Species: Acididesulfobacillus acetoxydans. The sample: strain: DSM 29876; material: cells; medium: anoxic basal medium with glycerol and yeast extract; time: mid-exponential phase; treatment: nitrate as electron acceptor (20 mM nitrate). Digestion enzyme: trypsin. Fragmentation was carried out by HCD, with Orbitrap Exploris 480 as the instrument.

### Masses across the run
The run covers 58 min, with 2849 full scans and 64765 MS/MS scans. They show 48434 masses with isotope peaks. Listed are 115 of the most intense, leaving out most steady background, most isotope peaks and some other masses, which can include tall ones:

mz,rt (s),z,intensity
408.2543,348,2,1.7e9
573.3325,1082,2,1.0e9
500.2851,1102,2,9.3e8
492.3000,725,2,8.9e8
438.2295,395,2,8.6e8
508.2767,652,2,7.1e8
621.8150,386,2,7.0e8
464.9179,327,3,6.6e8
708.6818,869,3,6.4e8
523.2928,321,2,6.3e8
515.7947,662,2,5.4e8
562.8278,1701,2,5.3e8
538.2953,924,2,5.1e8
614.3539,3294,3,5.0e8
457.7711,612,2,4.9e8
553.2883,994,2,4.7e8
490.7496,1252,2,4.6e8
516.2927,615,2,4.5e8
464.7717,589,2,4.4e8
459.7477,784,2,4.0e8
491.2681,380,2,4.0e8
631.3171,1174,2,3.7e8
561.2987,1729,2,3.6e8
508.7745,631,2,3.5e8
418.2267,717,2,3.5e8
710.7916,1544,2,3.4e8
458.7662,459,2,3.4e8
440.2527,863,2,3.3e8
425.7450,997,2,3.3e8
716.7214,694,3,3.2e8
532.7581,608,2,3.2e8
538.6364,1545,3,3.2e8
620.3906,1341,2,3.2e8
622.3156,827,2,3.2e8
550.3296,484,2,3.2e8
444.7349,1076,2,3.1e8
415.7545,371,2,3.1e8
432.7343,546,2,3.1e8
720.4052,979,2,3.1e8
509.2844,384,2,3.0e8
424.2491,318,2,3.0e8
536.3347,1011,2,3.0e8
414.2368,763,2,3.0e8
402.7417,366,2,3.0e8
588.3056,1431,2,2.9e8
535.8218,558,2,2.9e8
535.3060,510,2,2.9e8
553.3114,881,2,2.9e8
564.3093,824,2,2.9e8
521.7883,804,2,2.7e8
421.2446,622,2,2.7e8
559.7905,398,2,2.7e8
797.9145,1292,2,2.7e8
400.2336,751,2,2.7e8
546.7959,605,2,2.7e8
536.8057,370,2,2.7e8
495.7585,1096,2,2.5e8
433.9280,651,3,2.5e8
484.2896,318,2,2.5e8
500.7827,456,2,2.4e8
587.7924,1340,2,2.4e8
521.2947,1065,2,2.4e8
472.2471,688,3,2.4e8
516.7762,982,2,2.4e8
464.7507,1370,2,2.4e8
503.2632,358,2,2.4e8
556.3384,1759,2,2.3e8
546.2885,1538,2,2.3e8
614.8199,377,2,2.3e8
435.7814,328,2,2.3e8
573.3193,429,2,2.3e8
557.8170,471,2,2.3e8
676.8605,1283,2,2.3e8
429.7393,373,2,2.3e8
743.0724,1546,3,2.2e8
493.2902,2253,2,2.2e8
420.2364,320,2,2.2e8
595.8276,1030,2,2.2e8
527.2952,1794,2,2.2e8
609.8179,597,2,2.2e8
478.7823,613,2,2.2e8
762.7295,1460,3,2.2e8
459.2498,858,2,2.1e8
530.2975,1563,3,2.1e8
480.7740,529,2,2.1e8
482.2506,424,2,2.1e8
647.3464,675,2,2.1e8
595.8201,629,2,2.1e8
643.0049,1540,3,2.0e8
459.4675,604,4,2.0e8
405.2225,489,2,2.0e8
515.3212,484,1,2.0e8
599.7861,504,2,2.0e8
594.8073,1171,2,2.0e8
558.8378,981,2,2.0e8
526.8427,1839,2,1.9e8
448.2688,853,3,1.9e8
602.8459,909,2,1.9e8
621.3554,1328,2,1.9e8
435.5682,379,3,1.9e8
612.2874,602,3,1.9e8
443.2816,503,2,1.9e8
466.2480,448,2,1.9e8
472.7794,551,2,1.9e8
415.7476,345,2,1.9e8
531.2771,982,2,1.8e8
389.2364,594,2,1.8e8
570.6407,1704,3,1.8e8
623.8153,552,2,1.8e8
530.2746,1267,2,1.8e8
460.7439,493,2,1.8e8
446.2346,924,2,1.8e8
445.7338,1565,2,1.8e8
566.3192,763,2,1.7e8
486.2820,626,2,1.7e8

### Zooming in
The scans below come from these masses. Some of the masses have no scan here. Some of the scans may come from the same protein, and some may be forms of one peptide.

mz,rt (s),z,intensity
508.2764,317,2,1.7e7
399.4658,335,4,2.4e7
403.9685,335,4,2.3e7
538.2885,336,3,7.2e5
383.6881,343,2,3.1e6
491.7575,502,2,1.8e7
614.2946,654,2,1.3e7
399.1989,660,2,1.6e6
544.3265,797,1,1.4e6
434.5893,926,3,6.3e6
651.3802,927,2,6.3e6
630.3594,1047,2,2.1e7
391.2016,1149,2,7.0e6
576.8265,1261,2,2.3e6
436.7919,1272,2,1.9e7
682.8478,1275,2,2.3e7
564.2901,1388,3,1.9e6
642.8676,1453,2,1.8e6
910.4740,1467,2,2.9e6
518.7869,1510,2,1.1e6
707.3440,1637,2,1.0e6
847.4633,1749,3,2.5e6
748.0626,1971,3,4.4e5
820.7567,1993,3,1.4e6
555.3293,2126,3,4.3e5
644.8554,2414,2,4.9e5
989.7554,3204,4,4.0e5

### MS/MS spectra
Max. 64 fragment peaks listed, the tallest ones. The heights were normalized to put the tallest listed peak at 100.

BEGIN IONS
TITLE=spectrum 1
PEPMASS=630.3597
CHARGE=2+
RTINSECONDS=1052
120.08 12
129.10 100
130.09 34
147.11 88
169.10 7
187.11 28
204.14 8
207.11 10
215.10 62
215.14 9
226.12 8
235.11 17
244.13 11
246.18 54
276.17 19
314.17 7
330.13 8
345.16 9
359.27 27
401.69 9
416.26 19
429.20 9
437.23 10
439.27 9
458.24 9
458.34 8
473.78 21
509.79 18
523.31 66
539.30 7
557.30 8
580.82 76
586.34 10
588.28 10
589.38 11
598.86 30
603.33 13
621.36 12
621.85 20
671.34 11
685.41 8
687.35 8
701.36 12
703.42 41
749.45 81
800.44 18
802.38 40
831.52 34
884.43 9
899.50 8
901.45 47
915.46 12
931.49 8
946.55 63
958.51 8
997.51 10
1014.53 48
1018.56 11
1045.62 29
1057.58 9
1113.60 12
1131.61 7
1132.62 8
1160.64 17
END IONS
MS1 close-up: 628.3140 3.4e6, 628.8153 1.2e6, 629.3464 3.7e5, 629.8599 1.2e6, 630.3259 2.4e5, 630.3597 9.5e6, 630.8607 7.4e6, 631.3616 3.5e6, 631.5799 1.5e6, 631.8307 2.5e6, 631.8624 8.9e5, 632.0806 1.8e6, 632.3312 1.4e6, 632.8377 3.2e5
Candidate: VDVDKNMVLVK (99%)
Source protein: Large ribosomal subunit protein uL3 (rplC, A0A8S0WWA4)
Peaks accounted for:
  147.11 y1
  246.18 y2
  359.27 y3
  458.34 y4
  589.38 y5
  703.42 y6
  831.52 y7
  416.26 y7 2+
  946.55 y8
  473.78 y8 2+
  1045.62 y9
  523.31 y9 2+
  1160.64 y10
  580.82 y10 2+
  215.10 b2
  314.17 b3
  429.20 b4
  671.34 b6
  802.38 b7
  401.69 b7 2+
  901.45 b8
  1014.53 b9
  1113.60 b10
  557.30 b10 2+
  129.10 y1-H2O
  130.09 y1-NH3
  884.43 b8-NH3
  997.51 b9-NH3
  187.11 a2
  621.36 parent-H2O 2+
  621.85 parent-NH3 2+
  244.13 internal DK
  330.13 internal DVD
  345.16 internal NMV
  458.24 internal NMVL

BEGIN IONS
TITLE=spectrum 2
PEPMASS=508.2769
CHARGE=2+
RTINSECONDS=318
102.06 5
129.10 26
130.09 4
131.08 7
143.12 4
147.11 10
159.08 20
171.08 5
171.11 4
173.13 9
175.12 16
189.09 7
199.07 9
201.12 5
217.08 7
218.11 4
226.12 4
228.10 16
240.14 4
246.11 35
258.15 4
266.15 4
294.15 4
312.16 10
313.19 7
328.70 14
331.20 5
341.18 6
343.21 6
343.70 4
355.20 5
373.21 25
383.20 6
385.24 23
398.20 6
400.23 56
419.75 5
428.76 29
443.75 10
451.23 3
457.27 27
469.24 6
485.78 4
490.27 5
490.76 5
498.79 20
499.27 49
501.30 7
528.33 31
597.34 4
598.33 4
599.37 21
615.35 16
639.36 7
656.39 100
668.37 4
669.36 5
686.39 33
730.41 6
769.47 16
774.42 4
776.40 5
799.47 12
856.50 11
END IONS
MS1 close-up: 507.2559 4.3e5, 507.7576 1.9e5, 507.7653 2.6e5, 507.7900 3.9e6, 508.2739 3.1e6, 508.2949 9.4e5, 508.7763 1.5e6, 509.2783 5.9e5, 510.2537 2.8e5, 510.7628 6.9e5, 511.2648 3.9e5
Candidate: ESLANKPEK (99%)
Source protein: Large ribosomal subunit protein uL3 (rplC, A0A8S0WWA4)
Peaks accounted for:
  147.11 y1
  373.21 y3
  501.30 y4
  615.35 y5
  686.39 y6
  343.70 y6 2+
  799.47 y7
  443.75 y8 2+
  217.08 b2
  129.10 y1-H2O
  130.09 y1-NH3
  258.15 y2-H2O
  355.20 y3-H2O
  597.34 y5-H2O
  598.33 y5-NH3
  668.37 y6-H2O
  669.36 y6-NH3
  199.07 b2-H2O
  312.16 b3-H2O
  102.06 a1
  189.09 a2
  499.27 parent-H2O 2+
  469.24 internal NKPE
Apparently also in the isolation window: TGSLGAKGPAR (2+, m/z 507.79): b2 159.08, y1 175.12, b3 246.11, y3 343.21, y4 400.23, y5 528.33, y6 599.37, y7 656.39, y8 769.47, y9 856.50

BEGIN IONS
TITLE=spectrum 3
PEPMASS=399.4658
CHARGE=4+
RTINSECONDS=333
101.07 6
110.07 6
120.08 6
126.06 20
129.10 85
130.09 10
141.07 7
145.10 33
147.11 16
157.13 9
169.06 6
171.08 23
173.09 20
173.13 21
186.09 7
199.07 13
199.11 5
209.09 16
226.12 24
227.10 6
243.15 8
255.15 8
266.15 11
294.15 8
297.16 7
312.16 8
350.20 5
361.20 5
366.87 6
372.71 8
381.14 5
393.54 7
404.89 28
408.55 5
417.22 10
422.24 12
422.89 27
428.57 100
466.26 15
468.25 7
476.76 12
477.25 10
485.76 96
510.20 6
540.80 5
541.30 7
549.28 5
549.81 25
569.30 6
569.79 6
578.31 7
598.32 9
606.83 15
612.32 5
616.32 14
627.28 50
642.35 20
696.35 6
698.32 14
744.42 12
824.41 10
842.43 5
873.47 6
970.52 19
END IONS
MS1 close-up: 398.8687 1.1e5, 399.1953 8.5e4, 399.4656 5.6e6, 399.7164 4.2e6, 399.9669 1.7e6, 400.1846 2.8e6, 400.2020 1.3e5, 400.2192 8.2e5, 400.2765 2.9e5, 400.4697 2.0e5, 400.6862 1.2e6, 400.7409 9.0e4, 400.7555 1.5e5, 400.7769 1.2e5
Candidate: [Glu->pyro-Glu]-ESLANKPEKGHFQK (65%) / something unlisted (35%)
Source protein: Large ribosomal subunit protein uL3 (rplC, A0A8S0WWA4), if the peptide is right
Peaks accounted for:
  147.11 y1
  422.24 y3
  616.32 y5
  744.42 y6
  372.71 y6 2+
  873.47 y7
  970.52 y8
  485.76 y8 2+
  549.81 y9 2+
  366.87 y9 3+
  606.83 y10 2+
  404.89 y10 3+
  642.35 y11 2+
  428.57 y11 3+
  466.26 y12 3+
  199.07 b2
  312.16 b3
  129.10 y1-H2O
  130.09 y1-NH3
  476.76 y8-H2O 2+
  477.25 y8-NH3 2+
  540.80 y9-H2O 2+
  541.30 y9-NH3 2+
  598.32 y10-NH3 2+
  294.15 b3-H2O
  578.31 b11-H2O 2+
  171.08 a2
  186.09 internal AN
  199.11 internal PE-CO
  209.09 internal PE-H2O
  227.10 internal PE
  243.15 internal NK
  549.28 internal PEKGH
  696.35 internal PEKGHF
  101.07 Imm-Q
  110.07 Imm-H
  120.08 Imm-F

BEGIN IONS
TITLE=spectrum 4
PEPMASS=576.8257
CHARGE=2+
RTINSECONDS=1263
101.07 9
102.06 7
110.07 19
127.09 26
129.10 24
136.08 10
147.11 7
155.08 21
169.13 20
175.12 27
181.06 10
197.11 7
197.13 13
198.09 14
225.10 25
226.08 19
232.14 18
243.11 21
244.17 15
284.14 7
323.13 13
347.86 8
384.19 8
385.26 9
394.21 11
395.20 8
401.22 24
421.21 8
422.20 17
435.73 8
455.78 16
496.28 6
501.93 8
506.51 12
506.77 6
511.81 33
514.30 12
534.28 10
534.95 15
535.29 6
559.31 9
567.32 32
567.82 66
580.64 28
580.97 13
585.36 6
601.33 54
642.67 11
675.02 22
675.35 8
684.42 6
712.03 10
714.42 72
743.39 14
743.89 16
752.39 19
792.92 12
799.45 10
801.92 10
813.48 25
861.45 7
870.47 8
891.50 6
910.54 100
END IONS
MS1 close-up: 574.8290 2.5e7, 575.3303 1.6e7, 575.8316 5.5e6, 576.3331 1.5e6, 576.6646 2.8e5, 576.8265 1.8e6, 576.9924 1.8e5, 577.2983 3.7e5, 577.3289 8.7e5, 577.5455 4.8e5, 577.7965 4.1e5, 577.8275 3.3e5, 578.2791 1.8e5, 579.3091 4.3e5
Candidate: QNPVLSIPER (99%)
Source protein: Molybdopterin oxidoreductase Fe4S4 domain protein (DEACI_1011, A0A8S0W260)
Peaks accounted for:
  175.12 y1
  401.22 y3
  514.30 y4
  601.33 y5
  714.42 y6
  813.48 y7
  910.54 y8
  455.78 y8 2+
  243.11 b2
  384.19 y3-NH3
  225.10 b2-H2O
  226.08 b2-NH3
  323.13 b3-NH3
  422.20 b4-NH3
  535.29 b5-NH3
  101.07 a1
  567.82 parent-H2O 2+
  169.13 internal PV-CO
  197.13 internal PV
  102.06 Imm-E

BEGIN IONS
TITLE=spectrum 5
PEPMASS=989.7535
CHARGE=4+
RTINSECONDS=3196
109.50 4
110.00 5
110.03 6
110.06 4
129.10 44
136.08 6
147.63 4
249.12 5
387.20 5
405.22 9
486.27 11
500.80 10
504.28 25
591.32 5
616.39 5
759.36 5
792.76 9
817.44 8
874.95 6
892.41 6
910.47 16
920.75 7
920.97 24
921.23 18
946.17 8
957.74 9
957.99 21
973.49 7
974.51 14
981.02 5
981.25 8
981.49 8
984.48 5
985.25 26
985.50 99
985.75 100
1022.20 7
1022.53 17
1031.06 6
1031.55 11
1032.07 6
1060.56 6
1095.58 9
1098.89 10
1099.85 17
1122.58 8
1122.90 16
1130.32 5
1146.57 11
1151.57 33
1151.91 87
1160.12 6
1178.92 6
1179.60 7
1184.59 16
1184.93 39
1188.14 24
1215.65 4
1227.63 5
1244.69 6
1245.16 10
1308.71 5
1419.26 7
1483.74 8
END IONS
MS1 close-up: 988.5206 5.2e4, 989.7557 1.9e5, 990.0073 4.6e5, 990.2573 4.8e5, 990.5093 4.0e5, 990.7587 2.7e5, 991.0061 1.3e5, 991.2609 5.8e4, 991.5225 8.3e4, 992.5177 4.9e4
Candidate: EFKVSADDVEGYQLGQEIKADVFQSGDRIDVVGVSR (99%)
Source protein: Large ribosomal subunit protein uL3 (rplC, A0A8S0WWA4)
Peaks accounted for:
  616.39 y6
  500.80 y9 2+
  817.44 y15 2+
  874.95 y16 2+
  910.47 y17 2+
  974.51 y18 2+
  1031.06 y19 2+
  1095.58 y20 2+
  1188.14 y22 2+
  1244.69 y23 2+
  1308.71 y24 2+
  946.17 y26 3+
  1022.20 y28 3+
  1060.56 y29 3+
  1098.89 y30 3+
  1122.58 y31 3+
  1151.57 y32 3+
  1184.59 y33 3+
  405.22 b3
  504.28 b4
  591.32 b5
  892.41 b8
  1022.53 y19-NH3 2+
  1179.60 y22-NH3 2+
  387.20 b3-H2O
  486.27 b4-H2O
  759.36 b7-H2O
  249.12 a2
  985.25 parent-H2O 4+
  985.50 parent-NH3 4+
  136.08 Imm-Y
  985.75 parent-NH3 4+ M+1
  1151.91 y32 3+ M+1
  1184.93 y33 3+ M+1

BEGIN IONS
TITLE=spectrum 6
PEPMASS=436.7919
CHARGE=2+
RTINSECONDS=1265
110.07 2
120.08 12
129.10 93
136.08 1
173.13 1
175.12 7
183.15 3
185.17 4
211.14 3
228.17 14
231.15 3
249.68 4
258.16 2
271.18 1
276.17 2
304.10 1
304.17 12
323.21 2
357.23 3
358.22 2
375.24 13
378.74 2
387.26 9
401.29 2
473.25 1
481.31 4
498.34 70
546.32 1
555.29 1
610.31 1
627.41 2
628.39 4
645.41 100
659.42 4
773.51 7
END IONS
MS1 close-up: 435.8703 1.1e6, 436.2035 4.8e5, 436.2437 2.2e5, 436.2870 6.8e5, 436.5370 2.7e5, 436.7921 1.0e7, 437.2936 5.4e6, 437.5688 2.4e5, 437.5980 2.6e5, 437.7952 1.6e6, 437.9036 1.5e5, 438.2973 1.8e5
Candidate: VKFPLIR (99%)
Source protein: Molybdopterin oxidoreductase Fe4S4 domain protein (DEACI_1011, A0A8S0W260)
Peaks accounted for:
  175.12 y1
  401.29 y3
  498.34 y4
  249.68 y4 2+
  645.41 y5
  323.21 y5 2+
  773.51 y6
  387.26 y6 2+
  228.17 b2
  375.24 b3
  271.18 y2-NH3
  481.31 y4-NH3
  628.39 y5-NH3
  378.74 y6-NH3 2+
  211.14 b2-NH3
  357.23 b3-H2O
  358.22 b3-NH3
  276.17 internal KF
  120.08 Imm-F

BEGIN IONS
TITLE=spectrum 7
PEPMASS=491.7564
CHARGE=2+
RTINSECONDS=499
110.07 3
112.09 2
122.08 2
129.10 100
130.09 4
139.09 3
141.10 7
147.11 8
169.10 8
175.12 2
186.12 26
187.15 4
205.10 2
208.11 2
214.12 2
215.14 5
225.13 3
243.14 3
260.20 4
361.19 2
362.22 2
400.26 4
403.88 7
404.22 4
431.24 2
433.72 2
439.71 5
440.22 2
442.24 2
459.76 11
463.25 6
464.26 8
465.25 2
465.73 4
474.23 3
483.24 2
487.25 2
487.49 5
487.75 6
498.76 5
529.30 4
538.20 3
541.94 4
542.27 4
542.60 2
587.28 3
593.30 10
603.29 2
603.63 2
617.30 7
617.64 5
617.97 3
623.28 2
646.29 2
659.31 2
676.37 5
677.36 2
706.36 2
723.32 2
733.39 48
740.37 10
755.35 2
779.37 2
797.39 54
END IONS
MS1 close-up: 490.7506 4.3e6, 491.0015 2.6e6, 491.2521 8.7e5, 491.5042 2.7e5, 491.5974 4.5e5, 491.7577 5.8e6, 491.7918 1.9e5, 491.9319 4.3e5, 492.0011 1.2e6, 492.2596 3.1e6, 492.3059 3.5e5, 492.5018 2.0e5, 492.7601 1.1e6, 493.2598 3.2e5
Candidate: GKGFEGM[Oxidation]IK (99%)
Source protein: Large ribosomal subunit protein uL3 (rplC, A0A8S0WWA4)
Peaks accounted for:
  147.11 y1
  260.20 y2
  464.26 y4
  593.30 y5
  740.37 y6
  797.39 y7
  463.25 y8 2+
  186.12 b2
  243.14 b3
  723.32 b7
  129.10 y1-H2O
  130.09 y1-NH3
  400.26 y4-CH4SO
  529.30 y5-CH4SO
  676.37 y6-CH4SO
  733.39 y7-CH4SO
  431.24 y8-CH4SO 2+
  169.10 b2-NH3
  225.13 b3-H2O
  659.31 b7-CH4SO
  459.76 parent-CH4SO 2+
  483.24 parent-NH3 2+

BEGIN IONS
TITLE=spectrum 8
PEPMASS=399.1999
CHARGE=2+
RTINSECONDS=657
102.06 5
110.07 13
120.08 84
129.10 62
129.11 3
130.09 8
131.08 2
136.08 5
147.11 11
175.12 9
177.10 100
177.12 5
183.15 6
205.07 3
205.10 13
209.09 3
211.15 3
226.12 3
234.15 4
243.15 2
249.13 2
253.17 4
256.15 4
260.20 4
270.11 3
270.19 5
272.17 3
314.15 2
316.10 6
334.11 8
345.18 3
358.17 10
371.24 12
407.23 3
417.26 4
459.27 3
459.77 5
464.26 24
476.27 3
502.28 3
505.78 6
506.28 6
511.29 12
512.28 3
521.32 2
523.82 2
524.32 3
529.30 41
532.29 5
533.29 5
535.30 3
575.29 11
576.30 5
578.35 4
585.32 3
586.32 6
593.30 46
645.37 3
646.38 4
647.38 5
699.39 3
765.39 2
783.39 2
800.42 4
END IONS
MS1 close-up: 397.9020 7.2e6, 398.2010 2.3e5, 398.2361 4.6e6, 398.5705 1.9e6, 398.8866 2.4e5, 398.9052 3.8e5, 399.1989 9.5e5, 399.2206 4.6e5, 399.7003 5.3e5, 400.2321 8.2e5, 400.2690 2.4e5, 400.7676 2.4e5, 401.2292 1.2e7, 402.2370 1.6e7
Against scan 7, this peptide measures about 185.11 Da lighter. Shared peaks include that scan's y1, y2, y4 and y5.
Candidate: GFEGM[Oxidation]IK (99%)
Source protein: Large ribosomal subunit protein uL3 (rplC, A0A8S0WWA4)
Peaks accounted for:
  147.11 y1
  260.20 y2
  407.23 y3
  464.26 y4
  593.30 y5
  205.10 b2
  129.10 y1-H2O
  130.09 y1-NH3
  529.30 y5-CH4SO
  575.29 y5-H2O
  177.10 a2
  205.07 internal GM[Oxidation]
  316.10 internal EGM[Oxidation]-H2O
  334.11 internal EGM[Oxidation]
  102.06 Imm-E
  120.08 Imm-F

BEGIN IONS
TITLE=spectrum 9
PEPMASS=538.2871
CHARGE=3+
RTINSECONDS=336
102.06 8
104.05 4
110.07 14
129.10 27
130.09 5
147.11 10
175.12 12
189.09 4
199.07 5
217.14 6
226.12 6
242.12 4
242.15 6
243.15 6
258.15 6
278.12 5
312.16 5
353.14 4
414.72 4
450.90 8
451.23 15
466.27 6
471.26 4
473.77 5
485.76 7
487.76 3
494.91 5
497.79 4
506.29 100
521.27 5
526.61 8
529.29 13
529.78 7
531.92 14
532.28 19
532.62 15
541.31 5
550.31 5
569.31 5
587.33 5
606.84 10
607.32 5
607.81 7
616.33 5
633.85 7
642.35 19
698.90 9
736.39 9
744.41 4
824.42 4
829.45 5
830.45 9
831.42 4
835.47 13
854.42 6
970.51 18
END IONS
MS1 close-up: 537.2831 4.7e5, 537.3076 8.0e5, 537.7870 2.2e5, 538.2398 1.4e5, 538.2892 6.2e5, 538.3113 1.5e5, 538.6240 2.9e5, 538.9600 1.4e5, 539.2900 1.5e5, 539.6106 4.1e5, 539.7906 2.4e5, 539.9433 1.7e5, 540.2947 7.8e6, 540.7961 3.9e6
Compared with scan 2, the neutral mass is about 597.30 Da heavier. Shared peaks include scan 2's y1. Moved by the same mass, divided by the ion's charge: scan 2's y3 to 970.51 (y8 here), y6 2+ to 642.35 (y11 2+ here).
Candidate: ESLANKPEKGHFQK (99%)
Source protein: Large ribosomal subunit protein uL3 (rplC, A0A8S0WWA4)
Peaks accounted for:
  147.11 y1
  616.33 y5
  744.41 y6
  970.51 y8
  485.76 y8 2+
  606.84 y10 2+
  642.35 y11 2+
  698.90 y12 2+
  466.27 y12 3+
  129.10 y1-H2O
  130.09 y1-NH3
  258.15 y2-NH3
  541.31 y9-NH3 2+
  633.85 y11-NH3 2+
  199.07 b2-H2O
  312.16 b3-H2O
  102.06 a1
  189.09 a2
  532.28 parent-H2O 3+
  532.62 parent-NH3 3+
  110.07 Imm-H

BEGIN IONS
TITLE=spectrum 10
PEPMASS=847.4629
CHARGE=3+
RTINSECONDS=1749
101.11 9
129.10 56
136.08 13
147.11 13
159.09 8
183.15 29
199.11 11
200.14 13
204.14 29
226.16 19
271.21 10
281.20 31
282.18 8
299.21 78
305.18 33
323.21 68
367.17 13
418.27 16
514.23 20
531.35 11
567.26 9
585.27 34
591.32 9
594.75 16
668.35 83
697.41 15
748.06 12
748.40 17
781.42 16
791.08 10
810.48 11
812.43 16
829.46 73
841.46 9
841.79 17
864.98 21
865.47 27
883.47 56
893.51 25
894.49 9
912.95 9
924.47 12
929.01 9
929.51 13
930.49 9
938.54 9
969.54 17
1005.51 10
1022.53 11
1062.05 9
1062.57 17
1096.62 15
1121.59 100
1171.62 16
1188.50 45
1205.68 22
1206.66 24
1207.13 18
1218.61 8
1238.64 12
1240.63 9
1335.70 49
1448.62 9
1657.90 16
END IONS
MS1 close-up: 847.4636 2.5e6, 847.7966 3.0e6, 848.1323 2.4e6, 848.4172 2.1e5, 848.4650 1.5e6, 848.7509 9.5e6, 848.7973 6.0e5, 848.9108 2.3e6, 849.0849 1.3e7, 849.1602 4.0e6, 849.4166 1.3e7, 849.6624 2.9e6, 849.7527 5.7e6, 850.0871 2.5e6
Candidate: KAVPTWEAPPKPGPDQFYLLTGK (99%)
Source protein: Molybdopterin oxidoreductase Fe4S4 domain protein (DEACI_1011, A0A8S0W260)
Peaks accounted for:
  147.11 y1
  204.14 y2
  305.18 y3
  418.27 y4
  531.35 y5
  969.54 y8
  591.32 y10 2+
  1238.64 y11
  1335.70 y12
  668.35 y12 2+
  1657.90 y15
  829.46 y15 2+
  864.98 y16 2+
  929.51 y17 2+
  1022.53 y18 2+
  1121.59 y20 2+
  748.06 y20 3+
  200.14 b2
  299.21 b3
  812.43 b7
  883.47 b8
  1205.68 b11
  1005.51 b18 2+
  1062.05 b19 2+
  129.10 y1-H2O
  281.20 b3-H2O
  282.18 b3-NH3
  865.47 b8-H2O
  101.11 a1
  271.21 a3
  841.46 parent-H2O 3+
  841.79 parent-NH3 3+
  199.11 internal PT
  226.16 internal PK
  323.21 internal PPK
  514.23 internal PTWE
  585.27 internal PTWEA
  136.08 Imm-Y
  159.09 Imm-W

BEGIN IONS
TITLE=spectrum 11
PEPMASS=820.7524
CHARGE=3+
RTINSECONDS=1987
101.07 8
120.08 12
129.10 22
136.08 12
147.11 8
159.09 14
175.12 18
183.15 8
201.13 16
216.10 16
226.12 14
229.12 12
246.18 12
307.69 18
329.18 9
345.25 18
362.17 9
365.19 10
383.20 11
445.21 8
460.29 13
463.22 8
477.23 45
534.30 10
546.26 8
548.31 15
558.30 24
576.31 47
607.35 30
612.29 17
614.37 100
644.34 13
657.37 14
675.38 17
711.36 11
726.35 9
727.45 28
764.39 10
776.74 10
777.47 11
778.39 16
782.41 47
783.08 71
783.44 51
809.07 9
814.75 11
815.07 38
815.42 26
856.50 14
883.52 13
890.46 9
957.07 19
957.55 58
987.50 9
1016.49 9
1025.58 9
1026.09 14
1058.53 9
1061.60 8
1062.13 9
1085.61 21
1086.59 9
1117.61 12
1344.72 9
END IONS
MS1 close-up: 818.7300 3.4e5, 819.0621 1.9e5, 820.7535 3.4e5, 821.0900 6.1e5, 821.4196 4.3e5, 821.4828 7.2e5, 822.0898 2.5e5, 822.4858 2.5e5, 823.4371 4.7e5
Candidate: EVATYTPQWAEVQTEIPAGTIR (90%)
Source protein: Molybdopterin oxidoreductase Fe4S4 domain protein (DEACI_1011, A0A8S0W260)
Peaks accounted for:
  175.12 y1
  614.37 y6
  307.69 y6 2+
  727.45 y7
  856.50 y8
  957.55 y9
  1085.61 y10
  657.37 y12 2+
  229.12 b2
  534.30 y10-H2O 2+
  383.20 b4-H2O
  546.26 b5-H2O
  201.13 a2
  814.75 parent-H2O 3+
  815.07 parent-NH3 3+
  226.12 internal PAG
  329.18 internal VQT
  362.17 internal YTP
  612.29 internal PQWAE
  711.36 internal PQWAEV
  101.07 Imm-Q
  136.08 Imm-Y
  159.09 Imm-W

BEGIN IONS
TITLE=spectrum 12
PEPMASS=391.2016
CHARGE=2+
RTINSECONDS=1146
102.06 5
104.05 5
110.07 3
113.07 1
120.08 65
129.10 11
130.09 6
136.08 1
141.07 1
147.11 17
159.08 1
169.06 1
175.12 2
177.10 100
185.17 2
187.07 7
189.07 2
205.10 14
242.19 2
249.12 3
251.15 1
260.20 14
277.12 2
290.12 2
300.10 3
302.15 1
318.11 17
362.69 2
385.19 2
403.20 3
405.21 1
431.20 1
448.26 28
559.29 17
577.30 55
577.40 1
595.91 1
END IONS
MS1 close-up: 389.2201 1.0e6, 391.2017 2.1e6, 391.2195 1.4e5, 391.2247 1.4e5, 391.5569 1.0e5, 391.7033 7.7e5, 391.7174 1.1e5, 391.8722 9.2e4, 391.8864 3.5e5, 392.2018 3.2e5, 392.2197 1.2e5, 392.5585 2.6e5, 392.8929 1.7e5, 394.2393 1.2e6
Against scan 8, the neutral mass is about 16.00 Da lighter. Recurring here: scan 8's b2, y1 and y2. Shifted by that mass: scan 8's y4 to 448.26, y5 to 577.30.
Candidate: GFEGMIK (95%)
Source protein: Large ribosomal subunit protein uL3 (rplC, A0A8S0WWA4)
Peaks accounted for:
  147.11 y1
  260.20 y2
  448.26 y4
  577.30 y5
  362.69 y6 2+
  205.10 b2
  129.10 y1-H2O
  130.09 y1-NH3
  242.19 y2-H2O
  559.29 y5-H2O
  177.10 a2
  159.08 internal EG-CO
  169.06 internal EG-H2O
  187.07 internal EG
  189.07 internal GM
  249.12 internal FE-CO
  277.12 internal FE
  300.10 internal EGM-H2O
  318.11 internal EGM
  431.20 internal EGMI
  102.06 Imm-E
  104.05 Imm-M
  120.08 Imm-F

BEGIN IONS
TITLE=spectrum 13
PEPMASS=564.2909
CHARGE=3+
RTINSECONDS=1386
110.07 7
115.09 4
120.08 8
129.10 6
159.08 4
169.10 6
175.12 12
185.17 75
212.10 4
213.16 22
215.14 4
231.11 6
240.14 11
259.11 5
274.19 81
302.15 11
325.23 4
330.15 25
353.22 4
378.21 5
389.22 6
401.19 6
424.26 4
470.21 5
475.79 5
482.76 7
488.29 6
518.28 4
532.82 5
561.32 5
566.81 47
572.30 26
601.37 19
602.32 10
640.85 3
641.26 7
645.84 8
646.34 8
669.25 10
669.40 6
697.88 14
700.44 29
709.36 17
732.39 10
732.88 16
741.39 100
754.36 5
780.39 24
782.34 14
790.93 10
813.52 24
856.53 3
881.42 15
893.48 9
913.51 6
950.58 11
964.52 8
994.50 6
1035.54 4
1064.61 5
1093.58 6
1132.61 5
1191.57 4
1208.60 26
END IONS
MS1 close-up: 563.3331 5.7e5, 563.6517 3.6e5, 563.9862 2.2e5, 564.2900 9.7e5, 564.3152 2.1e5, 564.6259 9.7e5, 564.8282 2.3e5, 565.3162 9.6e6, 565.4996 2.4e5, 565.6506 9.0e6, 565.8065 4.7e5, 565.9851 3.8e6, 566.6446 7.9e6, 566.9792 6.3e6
Candidate: [Glu->pyro-Glu]-EFAASAPAAIAHPNWR (75%) / something unlisted (25%)
Source protein: Molybdopterin oxidoreductase Fe4S4 domain protein (DEACI_1011, A0A8S0W260), if the peptide is right
Peaks accounted for:
  175.12 y1
  572.30 y4
  709.36 y5
  780.39 y6
  893.48 y7
  964.52 y8
  482.76 y8 2+
  1035.54 y9
  518.28 y9 2+
  1132.61 y10
  566.81 y10 2+
  602.32 y11 2+
  645.84 y12 2+
  259.11 b2
  330.15 b3
  401.19 b4
  470.21 b5-H2O
  231.11 a2
  302.15 a3
  240.14 internal APA
  353.22 internal PAAI
  424.26 internal PAAIA
  561.32 internal PAAIAH
  110.07 Imm-H
  120.08 Imm-F
  646.34 y12 2+ M+1

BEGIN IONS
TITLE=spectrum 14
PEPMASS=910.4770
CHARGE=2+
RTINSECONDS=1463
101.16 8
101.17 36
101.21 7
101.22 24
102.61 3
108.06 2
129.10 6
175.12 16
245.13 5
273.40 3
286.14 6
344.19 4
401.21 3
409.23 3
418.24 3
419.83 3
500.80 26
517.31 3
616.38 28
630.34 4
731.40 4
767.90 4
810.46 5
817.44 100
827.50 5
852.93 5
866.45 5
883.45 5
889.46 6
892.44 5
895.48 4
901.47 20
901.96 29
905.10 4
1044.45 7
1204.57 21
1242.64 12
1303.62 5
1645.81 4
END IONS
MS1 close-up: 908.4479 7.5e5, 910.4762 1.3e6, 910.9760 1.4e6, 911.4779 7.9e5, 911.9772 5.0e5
Compared with scan 5, the neutral mass is about 2136.05 Da lighter. Shared peaks include that scan's y6, y9 2+ and y15 2+.
Candidate: ADVFQSGDRIDVVGVSR (99%)
Source protein: Large ribosomal subunit protein uL3 (rplC, A0A8S0WWA4)
Peaks accounted for:
  175.12 y1
  418.24 y4
  517.31 y5
  616.38 y6
  731.40 y7
  500.80 y9 2+
  630.34 y12 2+
  767.90 y14 2+
  817.44 y15 2+
  286.14 b3
  1204.57 b11
  1303.62 b12
  1645.81 b16
  245.13 y2-NH3
  344.19 y3-NH3
  401.21 y4-NH3
  1242.64 y12-NH3
  866.45 y16-NH3 2+
  901.47 parent-H2O 2+
  901.96 parent-NH3 2+

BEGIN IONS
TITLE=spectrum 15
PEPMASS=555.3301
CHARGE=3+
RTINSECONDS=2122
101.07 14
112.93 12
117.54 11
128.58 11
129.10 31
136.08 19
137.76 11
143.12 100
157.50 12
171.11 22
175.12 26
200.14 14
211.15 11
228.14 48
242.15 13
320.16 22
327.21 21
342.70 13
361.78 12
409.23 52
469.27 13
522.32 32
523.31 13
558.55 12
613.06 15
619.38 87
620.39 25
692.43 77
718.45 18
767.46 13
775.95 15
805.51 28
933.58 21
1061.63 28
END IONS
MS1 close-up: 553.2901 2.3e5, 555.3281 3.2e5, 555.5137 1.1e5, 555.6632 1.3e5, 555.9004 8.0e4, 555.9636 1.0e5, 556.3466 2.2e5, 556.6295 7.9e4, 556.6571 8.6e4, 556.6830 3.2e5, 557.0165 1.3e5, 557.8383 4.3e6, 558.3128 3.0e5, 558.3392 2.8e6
Candidate: GIGYVIQQIGLLPHR (98%)
Source protein: Quaternary amine transport ATP-binding protein (DEACI_1146, A0A8S0VW89)
Peaks accounted for:
  175.12 y1
  409.23 y3
  522.32 y4
  692.43 y6
  805.51 y7
  933.58 y8
  1061.63 y9
  171.11 b2
  228.14 b3
  143.12 a2
  200.14 a3
  211.15 internal LP
  242.15 internal IQ
  320.16 internal GYV
  101.07 Imm-Q
  136.08 Imm-Y

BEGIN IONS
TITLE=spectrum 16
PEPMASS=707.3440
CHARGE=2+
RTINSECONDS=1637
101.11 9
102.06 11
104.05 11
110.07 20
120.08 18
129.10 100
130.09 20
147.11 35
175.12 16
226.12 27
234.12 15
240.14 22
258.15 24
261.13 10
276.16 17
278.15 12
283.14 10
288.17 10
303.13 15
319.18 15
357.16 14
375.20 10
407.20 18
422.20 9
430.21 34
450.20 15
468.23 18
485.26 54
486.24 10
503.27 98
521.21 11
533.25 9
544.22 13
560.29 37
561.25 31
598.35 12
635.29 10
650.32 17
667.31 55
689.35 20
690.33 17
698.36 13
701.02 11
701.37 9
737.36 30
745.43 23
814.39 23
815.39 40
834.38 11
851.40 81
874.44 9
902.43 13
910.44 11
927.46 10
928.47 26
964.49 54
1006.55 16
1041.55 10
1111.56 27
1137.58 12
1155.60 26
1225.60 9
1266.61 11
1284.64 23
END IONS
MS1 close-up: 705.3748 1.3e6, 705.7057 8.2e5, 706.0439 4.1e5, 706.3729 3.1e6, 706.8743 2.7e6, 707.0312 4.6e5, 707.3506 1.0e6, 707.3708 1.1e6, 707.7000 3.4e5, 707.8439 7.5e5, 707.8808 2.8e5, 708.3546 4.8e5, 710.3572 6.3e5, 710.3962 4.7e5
Candidate: TSNFLNSFQAER (99%)
Source protein: Molybdopterin oxidoreductase Fe4S4 domain protein (DEACI_1011, A0A8S0W260)
Peaks accounted for:
  175.12 y1
  375.20 y3
  503.27 y4
  650.32 y5
  737.36 y6
  851.40 y7
  964.49 y8
  1111.56 y9
  1225.60 y10
  303.13 b3
  450.20 b4
  485.26 y4-H2O
  834.38 y7-NH3
  422.20 a4
  102.06 Imm-E
  120.08 Imm-F
Apparently also in the isolation window: KENLLFPYMEK (2+, m/z 706.37): y1 147.11, b2 258.15, y2 276.16, y3 407.20, b5 598.35, y5 667.31, b6 745.43, y6 814.39

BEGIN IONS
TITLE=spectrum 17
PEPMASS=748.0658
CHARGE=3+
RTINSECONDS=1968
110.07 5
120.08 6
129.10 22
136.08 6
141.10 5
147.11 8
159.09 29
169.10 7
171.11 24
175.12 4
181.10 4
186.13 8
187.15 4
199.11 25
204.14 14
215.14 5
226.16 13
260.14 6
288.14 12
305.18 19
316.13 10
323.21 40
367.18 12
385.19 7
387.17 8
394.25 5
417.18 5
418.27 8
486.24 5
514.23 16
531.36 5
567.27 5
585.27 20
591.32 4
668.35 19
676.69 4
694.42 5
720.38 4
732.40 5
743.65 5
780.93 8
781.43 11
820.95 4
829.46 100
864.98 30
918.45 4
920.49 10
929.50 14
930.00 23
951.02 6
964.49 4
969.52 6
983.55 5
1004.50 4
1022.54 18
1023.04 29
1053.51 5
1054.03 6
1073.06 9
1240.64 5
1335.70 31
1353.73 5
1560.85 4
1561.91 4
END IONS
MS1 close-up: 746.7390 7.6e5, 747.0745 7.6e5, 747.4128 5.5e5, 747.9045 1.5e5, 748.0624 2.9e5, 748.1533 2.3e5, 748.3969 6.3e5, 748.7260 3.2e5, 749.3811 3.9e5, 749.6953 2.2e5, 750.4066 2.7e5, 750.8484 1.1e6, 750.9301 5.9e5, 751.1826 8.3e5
Relative to scan 10, the neutral mass is about 298.19 Da lighter. Recurring here: scan 10's y5, y10 2+, y12, y12 2+, y15 2+, y16 2+, y17 2+ and y18 2+. Shifted by that mass: that scan's b7 to 514.23 (b4 here), b8 to 585.27 (b5 here).
Candidate: PTWEAPPKPGPDQFYLLTGK (99%)
Source protein: Molybdopterin oxidoreductase Fe4S4 domain protein (DEACI_1011, A0A8S0W260)
Peaks accounted for:
  147.11 y1
  204.14 y2
  305.18 y3
  418.27 y4
  531.36 y5
  694.42 y6
  591.32 y10 2+
  1335.70 y12
  668.35 y12 2+
  732.40 y13 2+
  1560.85 y14
  780.93 y14 2+
  829.46 y15 2+
  864.98 y16 2+
  929.50 y17 2+
  1022.54 y18 2+
  1073.06 y19 2+
  199.11 b2
  385.19 b3
  514.23 b4
  585.27 b5
  129.10 y1-H2O
  186.13 y2-H2O
  820.95 y15-NH3 2+
  920.49 y17-H2O 2+
  181.10 b2-H2O
  367.18 b3-H2O
  171.11 a2
  486.24 a4
  141.10 internal AP-CO
  169.10 internal AP
  187.15 internal LT-CO
  215.14 internal LT
  226.16 internal PK
  260.14 internal TW-CO
  288.14 internal TW
  316.13 internal WE
  323.21 internal PPK
  387.17 internal WEA
  394.25 internal APPK
  417.18 internal TWE
  120.08 Imm-F
  136.08 Imm-Y
  159.09 Imm-W
  781.43 y14 2+ M+1
  930.00 y17 2+ M+1
  1023.04 y18 2+ M+1

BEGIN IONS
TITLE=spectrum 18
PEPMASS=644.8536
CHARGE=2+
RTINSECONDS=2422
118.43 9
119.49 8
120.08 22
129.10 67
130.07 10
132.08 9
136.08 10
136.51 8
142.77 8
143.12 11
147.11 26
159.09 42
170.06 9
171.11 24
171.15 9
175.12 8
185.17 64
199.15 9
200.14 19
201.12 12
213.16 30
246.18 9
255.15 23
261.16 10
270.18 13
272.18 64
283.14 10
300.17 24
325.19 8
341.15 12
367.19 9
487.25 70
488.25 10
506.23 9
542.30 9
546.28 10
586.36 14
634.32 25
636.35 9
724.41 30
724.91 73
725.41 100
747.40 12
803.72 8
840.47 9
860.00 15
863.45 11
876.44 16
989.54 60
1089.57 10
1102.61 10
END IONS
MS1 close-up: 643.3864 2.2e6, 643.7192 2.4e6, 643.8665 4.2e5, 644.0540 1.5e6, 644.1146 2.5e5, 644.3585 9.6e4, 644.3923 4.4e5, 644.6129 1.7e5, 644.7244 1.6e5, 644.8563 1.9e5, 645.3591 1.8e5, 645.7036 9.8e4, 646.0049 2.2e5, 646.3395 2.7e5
Candidate: WLLEIFPENK (99%)
Source protein: Molybdopterin oxidoreductase Fe4S4 domain protein (DEACI_1011, A0A8S0W260)
Peaks accounted for:
  147.11 y1
  261.16 y2
  487.25 y4
  634.32 y5
  747.40 y6
  876.44 y7
  989.54 y8
  1102.61 y9
  300.17 b2
  542.30 b4
  129.10 y1-H2O
  272.18 a2
  636.35 parent-NH3 2+
  341.15 internal PEN
  120.08 Imm-F
  159.09 Imm-W

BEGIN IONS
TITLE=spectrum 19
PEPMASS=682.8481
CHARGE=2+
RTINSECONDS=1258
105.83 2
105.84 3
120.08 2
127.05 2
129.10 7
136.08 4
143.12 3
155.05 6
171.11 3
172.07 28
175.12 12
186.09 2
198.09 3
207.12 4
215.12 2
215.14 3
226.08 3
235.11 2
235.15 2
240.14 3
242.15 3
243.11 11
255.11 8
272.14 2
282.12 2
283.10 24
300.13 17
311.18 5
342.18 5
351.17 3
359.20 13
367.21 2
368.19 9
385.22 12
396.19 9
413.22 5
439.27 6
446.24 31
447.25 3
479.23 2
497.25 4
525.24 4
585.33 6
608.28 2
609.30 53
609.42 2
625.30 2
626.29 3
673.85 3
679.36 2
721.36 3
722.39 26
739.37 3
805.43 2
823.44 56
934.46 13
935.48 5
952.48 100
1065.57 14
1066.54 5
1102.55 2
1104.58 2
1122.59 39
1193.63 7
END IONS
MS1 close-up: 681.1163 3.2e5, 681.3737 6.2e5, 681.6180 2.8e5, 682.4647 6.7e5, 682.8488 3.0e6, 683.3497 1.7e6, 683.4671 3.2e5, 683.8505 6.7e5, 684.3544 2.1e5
Candidate: GNAGIETLYSPSR (98%)
Source protein: Molybdopterin oxidoreductase Fe4S4 domain protein (DEACI_1011, A0A8S0W260)
Peaks accounted for:
  175.12 y1
  359.20 y3
  446.24 y4
  609.30 y5
  722.39 y6
  823.44 y7
  952.48 y8
  1065.57 y9
  1122.59 y10
  1193.63 y11
  172.07 b2
  243.11 b3
  300.13 b4
  413.22 b5
  342.18 y3-NH3
  805.43 y7-H2O
  934.46 y8-H2O
  1104.58 y10-H2O
  155.05 b2-NH3
  226.08 b3-NH3
  282.12 b4-H2O
  283.10 b4-NH3
  396.19 b5-NH3
  625.30 b7-H2O
  626.29 b7-NH3
  739.37 b8-NH3
  215.12 a3
  385.22 a5
  673.85 parent-H2O 2+
  143.12 internal GI-CO
  171.11 internal GI
  186.09 internal NA
  215.14 internal TL
  242.15 internal AGI
  136.08 Imm-Y

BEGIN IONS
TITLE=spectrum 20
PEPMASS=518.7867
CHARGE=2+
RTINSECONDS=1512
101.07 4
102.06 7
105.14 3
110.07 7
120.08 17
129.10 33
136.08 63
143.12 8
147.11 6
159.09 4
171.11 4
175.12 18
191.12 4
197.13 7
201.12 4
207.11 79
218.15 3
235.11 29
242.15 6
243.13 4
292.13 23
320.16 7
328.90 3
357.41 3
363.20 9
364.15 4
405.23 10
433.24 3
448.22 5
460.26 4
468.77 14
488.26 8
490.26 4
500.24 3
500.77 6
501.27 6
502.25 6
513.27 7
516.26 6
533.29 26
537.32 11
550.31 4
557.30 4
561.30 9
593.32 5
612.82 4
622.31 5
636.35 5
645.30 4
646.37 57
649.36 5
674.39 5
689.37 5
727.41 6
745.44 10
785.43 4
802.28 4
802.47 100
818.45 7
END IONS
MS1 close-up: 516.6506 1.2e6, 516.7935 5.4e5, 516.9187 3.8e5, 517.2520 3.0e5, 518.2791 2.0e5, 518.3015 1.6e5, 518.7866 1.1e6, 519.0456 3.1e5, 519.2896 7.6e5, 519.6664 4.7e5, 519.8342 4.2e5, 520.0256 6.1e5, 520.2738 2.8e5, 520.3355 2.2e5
Candidate: AYGVLQVMR (99%)
Source protein: Molybdopterin oxidoreductase Fe4S4 domain protein (DEACI_1011, A0A8S0W260)
Peaks accounted for:
  175.12 y1
  405.23 y3
  533.29 y4
  646.37 y5
  745.44 y6
  802.47 y7
  235.11 b2
  292.13 b3
  516.26 y4-NH3
  207.11 a2
  320.16 internal YGV
  101.07 Imm-Q
  136.08 Imm-Y

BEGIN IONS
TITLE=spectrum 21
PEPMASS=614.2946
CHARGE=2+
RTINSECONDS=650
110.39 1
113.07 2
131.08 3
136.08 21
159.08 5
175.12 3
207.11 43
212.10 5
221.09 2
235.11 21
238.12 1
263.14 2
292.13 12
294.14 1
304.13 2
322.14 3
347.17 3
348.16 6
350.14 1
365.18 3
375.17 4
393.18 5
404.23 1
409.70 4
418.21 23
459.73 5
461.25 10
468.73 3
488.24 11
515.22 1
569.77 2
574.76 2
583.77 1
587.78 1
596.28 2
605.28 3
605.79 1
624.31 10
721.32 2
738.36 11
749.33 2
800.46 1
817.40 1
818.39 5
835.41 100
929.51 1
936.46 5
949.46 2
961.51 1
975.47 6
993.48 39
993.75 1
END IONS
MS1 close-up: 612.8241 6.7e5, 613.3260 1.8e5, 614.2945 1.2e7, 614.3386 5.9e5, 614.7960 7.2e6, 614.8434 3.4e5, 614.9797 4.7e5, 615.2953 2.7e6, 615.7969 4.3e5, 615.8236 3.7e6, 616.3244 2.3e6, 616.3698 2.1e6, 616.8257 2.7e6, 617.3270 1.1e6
Candidate: AYGTPNYGTQR (99%)
Source protein: Molybdopterin oxidoreductase Fe4S4 domain protein (DEACI_1011, A0A8S0W260)
Peaks accounted for:
  175.12 y1
  404.23 y3
  461.25 y4
  624.31 y5
  738.36 y6
  835.41 y7
  418.21 y7 2+
  936.46 y8
  468.73 y8 2+
  993.48 y9
  235.11 b2
  292.13 b3
  393.18 b4
  721.32 y6-NH3
  817.40 y7-H2O
  818.39 y7-NH3
  409.70 y7-NH3 2+
  459.73 y8-H2O 2+
  975.47 y9-H2O
  488.24 y9-H2O 2+
  569.77 y10-H2O 2+
  375.17 b4-H2O
  749.33 b7-H2O
  207.11 a2
  365.18 a4
  131.08 internal GT-CO
  159.08 internal GT
  212.10 internal PN
  221.09 internal YG
  304.13 internal YGT-H2O
  322.14 internal YGT
  136.08 Imm-Y

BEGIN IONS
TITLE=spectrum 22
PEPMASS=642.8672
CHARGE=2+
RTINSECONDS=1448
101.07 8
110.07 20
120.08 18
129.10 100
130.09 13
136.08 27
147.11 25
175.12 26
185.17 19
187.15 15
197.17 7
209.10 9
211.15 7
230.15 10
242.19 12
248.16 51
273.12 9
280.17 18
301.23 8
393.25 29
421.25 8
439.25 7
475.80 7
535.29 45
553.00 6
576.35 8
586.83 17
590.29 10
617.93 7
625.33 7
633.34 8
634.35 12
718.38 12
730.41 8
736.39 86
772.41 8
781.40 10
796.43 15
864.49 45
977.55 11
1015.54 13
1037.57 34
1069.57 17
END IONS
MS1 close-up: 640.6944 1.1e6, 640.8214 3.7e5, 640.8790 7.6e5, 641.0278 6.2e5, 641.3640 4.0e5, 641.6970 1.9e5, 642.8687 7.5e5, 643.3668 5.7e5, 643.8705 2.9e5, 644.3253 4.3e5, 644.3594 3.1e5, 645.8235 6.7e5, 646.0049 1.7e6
Candidate: [Gln->pyro-Glu]-QPVIKPLYDTK (99%)
Source protein: Molybdopterin oxidoreductase Fe4S4 domain protein (DEACI_1011, A0A8S0W260)
Peaks accounted for:
  147.11 y1
  248.16 y2
  736.39 y6
  864.49 y7
  209.10 b2
  421.25 b4
  1037.57 b9
  129.10 y1-H2O
  130.09 y1-NH3
  230.15 y2-H2O
  718.38 y6-H2O
  280.17 a3
  393.25 a4
  634.35 parent-NH3 2+
  211.15 internal PL
  242.19 internal IK
  101.07 Imm-Q
  136.08 Imm-Y

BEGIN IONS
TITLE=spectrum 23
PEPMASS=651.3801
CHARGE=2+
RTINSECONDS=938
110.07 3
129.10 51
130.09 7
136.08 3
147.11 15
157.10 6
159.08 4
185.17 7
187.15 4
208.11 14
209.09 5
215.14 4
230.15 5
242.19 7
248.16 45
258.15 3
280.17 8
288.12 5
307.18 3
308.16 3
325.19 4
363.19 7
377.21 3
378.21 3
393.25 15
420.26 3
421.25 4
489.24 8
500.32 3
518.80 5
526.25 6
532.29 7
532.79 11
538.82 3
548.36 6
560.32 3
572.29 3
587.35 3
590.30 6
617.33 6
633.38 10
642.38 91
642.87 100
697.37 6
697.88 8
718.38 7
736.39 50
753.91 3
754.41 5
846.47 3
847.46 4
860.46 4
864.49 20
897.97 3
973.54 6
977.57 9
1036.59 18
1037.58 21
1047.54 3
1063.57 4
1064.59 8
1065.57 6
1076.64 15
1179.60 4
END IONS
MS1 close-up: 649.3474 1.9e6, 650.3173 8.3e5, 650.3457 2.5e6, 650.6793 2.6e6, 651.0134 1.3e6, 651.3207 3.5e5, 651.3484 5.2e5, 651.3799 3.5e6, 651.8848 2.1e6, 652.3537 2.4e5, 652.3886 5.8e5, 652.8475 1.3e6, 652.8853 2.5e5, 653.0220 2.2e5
Compared with scan 22, the neutral mass is about 17.03 Da heavier. Recurring here: scan 22's y1, y2, y6 and y7.
Candidate: QPVIKPLYDTK (99%)
Source protein: Molybdopterin oxidoreductase Fe4S4 domain protein (DEACI_1011, A0A8S0W260)
Peaks accounted for:
  147.11 y1
  248.16 y2
  363.19 y3
  526.25 y4
  736.39 y6
  864.49 y7
  977.57 y8
  1076.64 y9
  538.82 y9 2+
  587.35 y10 2+
  325.19 b3
  129.10 y1-H2O
  130.09 y1-NH3
  230.15 y2-H2O
  718.38 y6-H2O
  846.47 y7-H2O
  847.46 y7-NH3
  208.11 b2-H2O
  209.09 b2-NH3
  307.18 b3-H2O
  308.16 b3-NH3
  420.26 b4-H2O
  421.25 b4-NH3
  548.36 b5-H2O
  1036.59 b9-H2O
  1037.58 b9-NH3
  518.80 b9-H2O 2+
  642.38 parent-H2O 2+
  642.87 parent-NH3 2+
  242.19 internal IK
  489.24 internal PLYD
  136.08 Imm-Y

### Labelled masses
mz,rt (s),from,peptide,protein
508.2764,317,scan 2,ESLANKPEK,rplC
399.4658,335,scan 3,[Glu->pyro-Glu]-ESLANKPEKGHFQK (uncertain),"rplC, if the peptide is right"
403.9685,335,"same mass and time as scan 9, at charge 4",ESLANKPEKGHFQK,rplC
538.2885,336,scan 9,ESLANKPEKGHFQK,rplC
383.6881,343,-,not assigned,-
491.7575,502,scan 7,GKGFEGM[Oxidation]IK,rplC
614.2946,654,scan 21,AYGTPNYGTQR,Molybdopterin oxidoreductase Fe4S4 domain protein (A0A8S0W260)
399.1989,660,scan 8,GFEGM[Oxidation]IK,rplC
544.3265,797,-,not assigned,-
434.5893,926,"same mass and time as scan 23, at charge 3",QPVIKPLYDTK,Molybdopterin oxidoreductase Fe4S4 domain protein (A0A8S0W260)
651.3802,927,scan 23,QPVIKPLYDTK,Molybdopterin oxidoreductase Fe4S4 domain protein (A0A8S0W260)
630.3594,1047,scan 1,VDVDKNMVLVK,rplC
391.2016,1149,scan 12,GFEGMIK,rplC
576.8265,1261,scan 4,QNPVLSIPER,Molybdopterin oxidoreductase Fe4S4 domain protein (A0A8S0W260)
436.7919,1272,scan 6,VKFPLIR,Molybdopterin oxidoreductase Fe4S4 domain protein (A0A8S0W260)
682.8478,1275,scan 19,GNAGIETLYSPSR,Molybdopterin oxidoreductase Fe4S4 domain protein (A0A8S0W260)
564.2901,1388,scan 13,[Glu->pyro-Glu]-EFAASAPAAIAHPNWR (uncertain),"Molybdopterin oxidoreductase Fe4S4 domain protein (A0A8S0W260), if the peptide is right"
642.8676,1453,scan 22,[Gln->pyro-Glu]-QPVIKPLYDTK,Molybdopterin oxidoreductase Fe4S4 domain protein (A0A8S0W260)
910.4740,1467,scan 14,ADVFQSGDRIDVVGVSR,rplC
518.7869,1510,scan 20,AYGVLQVMR,Molybdopterin oxidoreductase Fe4S4 domain protein (A0A8S0W260)
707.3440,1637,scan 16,TSNFLNSFQAER,Molybdopterin oxidoreductase Fe4S4 domain protein (A0A8S0W260)
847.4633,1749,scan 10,KAVPTWEAPPKPGPDQFYLLTGK,Molybdopterin oxidoreductase Fe4S4 domain protein (A0A8S0W260)
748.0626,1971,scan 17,PTWEAPPKPGPDQFYLLTGK,Molybdopterin oxidoreductase Fe4S4 domain protein (A0A8S0W260)
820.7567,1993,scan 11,EVATYTPQWAEVQTEIPAGTIR,Molybdopterin oxidoreductase Fe4S4 domain protein (A0A8S0W260)
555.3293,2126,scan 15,GIGYVIQQIGLLPHR,Quaternary amine transport ATP-binding protein (A0A8S0VW89)
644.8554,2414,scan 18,WLLEIFPENK,Molybdopterin oxidoreductase Fe4S4 domain protein (A0A8S0W260)
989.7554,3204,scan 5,EFKVSADDVEGYQLGQEIKADVFQSGDRIDVVGVSR,rplC

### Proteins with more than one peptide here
- Scans 1, 2, 5, 7, 8, 9, 12 and 14: 7 peptides of Large ribosomal subunit protein uL3 (rplC, A0A8S0WWA4). These scans cover residues 58-71, 82-126 and 181-191 of its 214 residues. Scan 3 may belong here too.
- Scans 4, 6, 10, 11, 16, 17, 18, 19, 20, 21, 22 and 23: 11 peptides of Molybdopterin oxidoreductase Fe4S4 domain protein (DEACI_1011, A0A8S0W260). These scans cover residues 100-119, 175-185, 303-324, 345-356, 414-422, 441-450, 504-514, 597-619 and 633-642 of its 735 residues. Scan 13 may belong here too.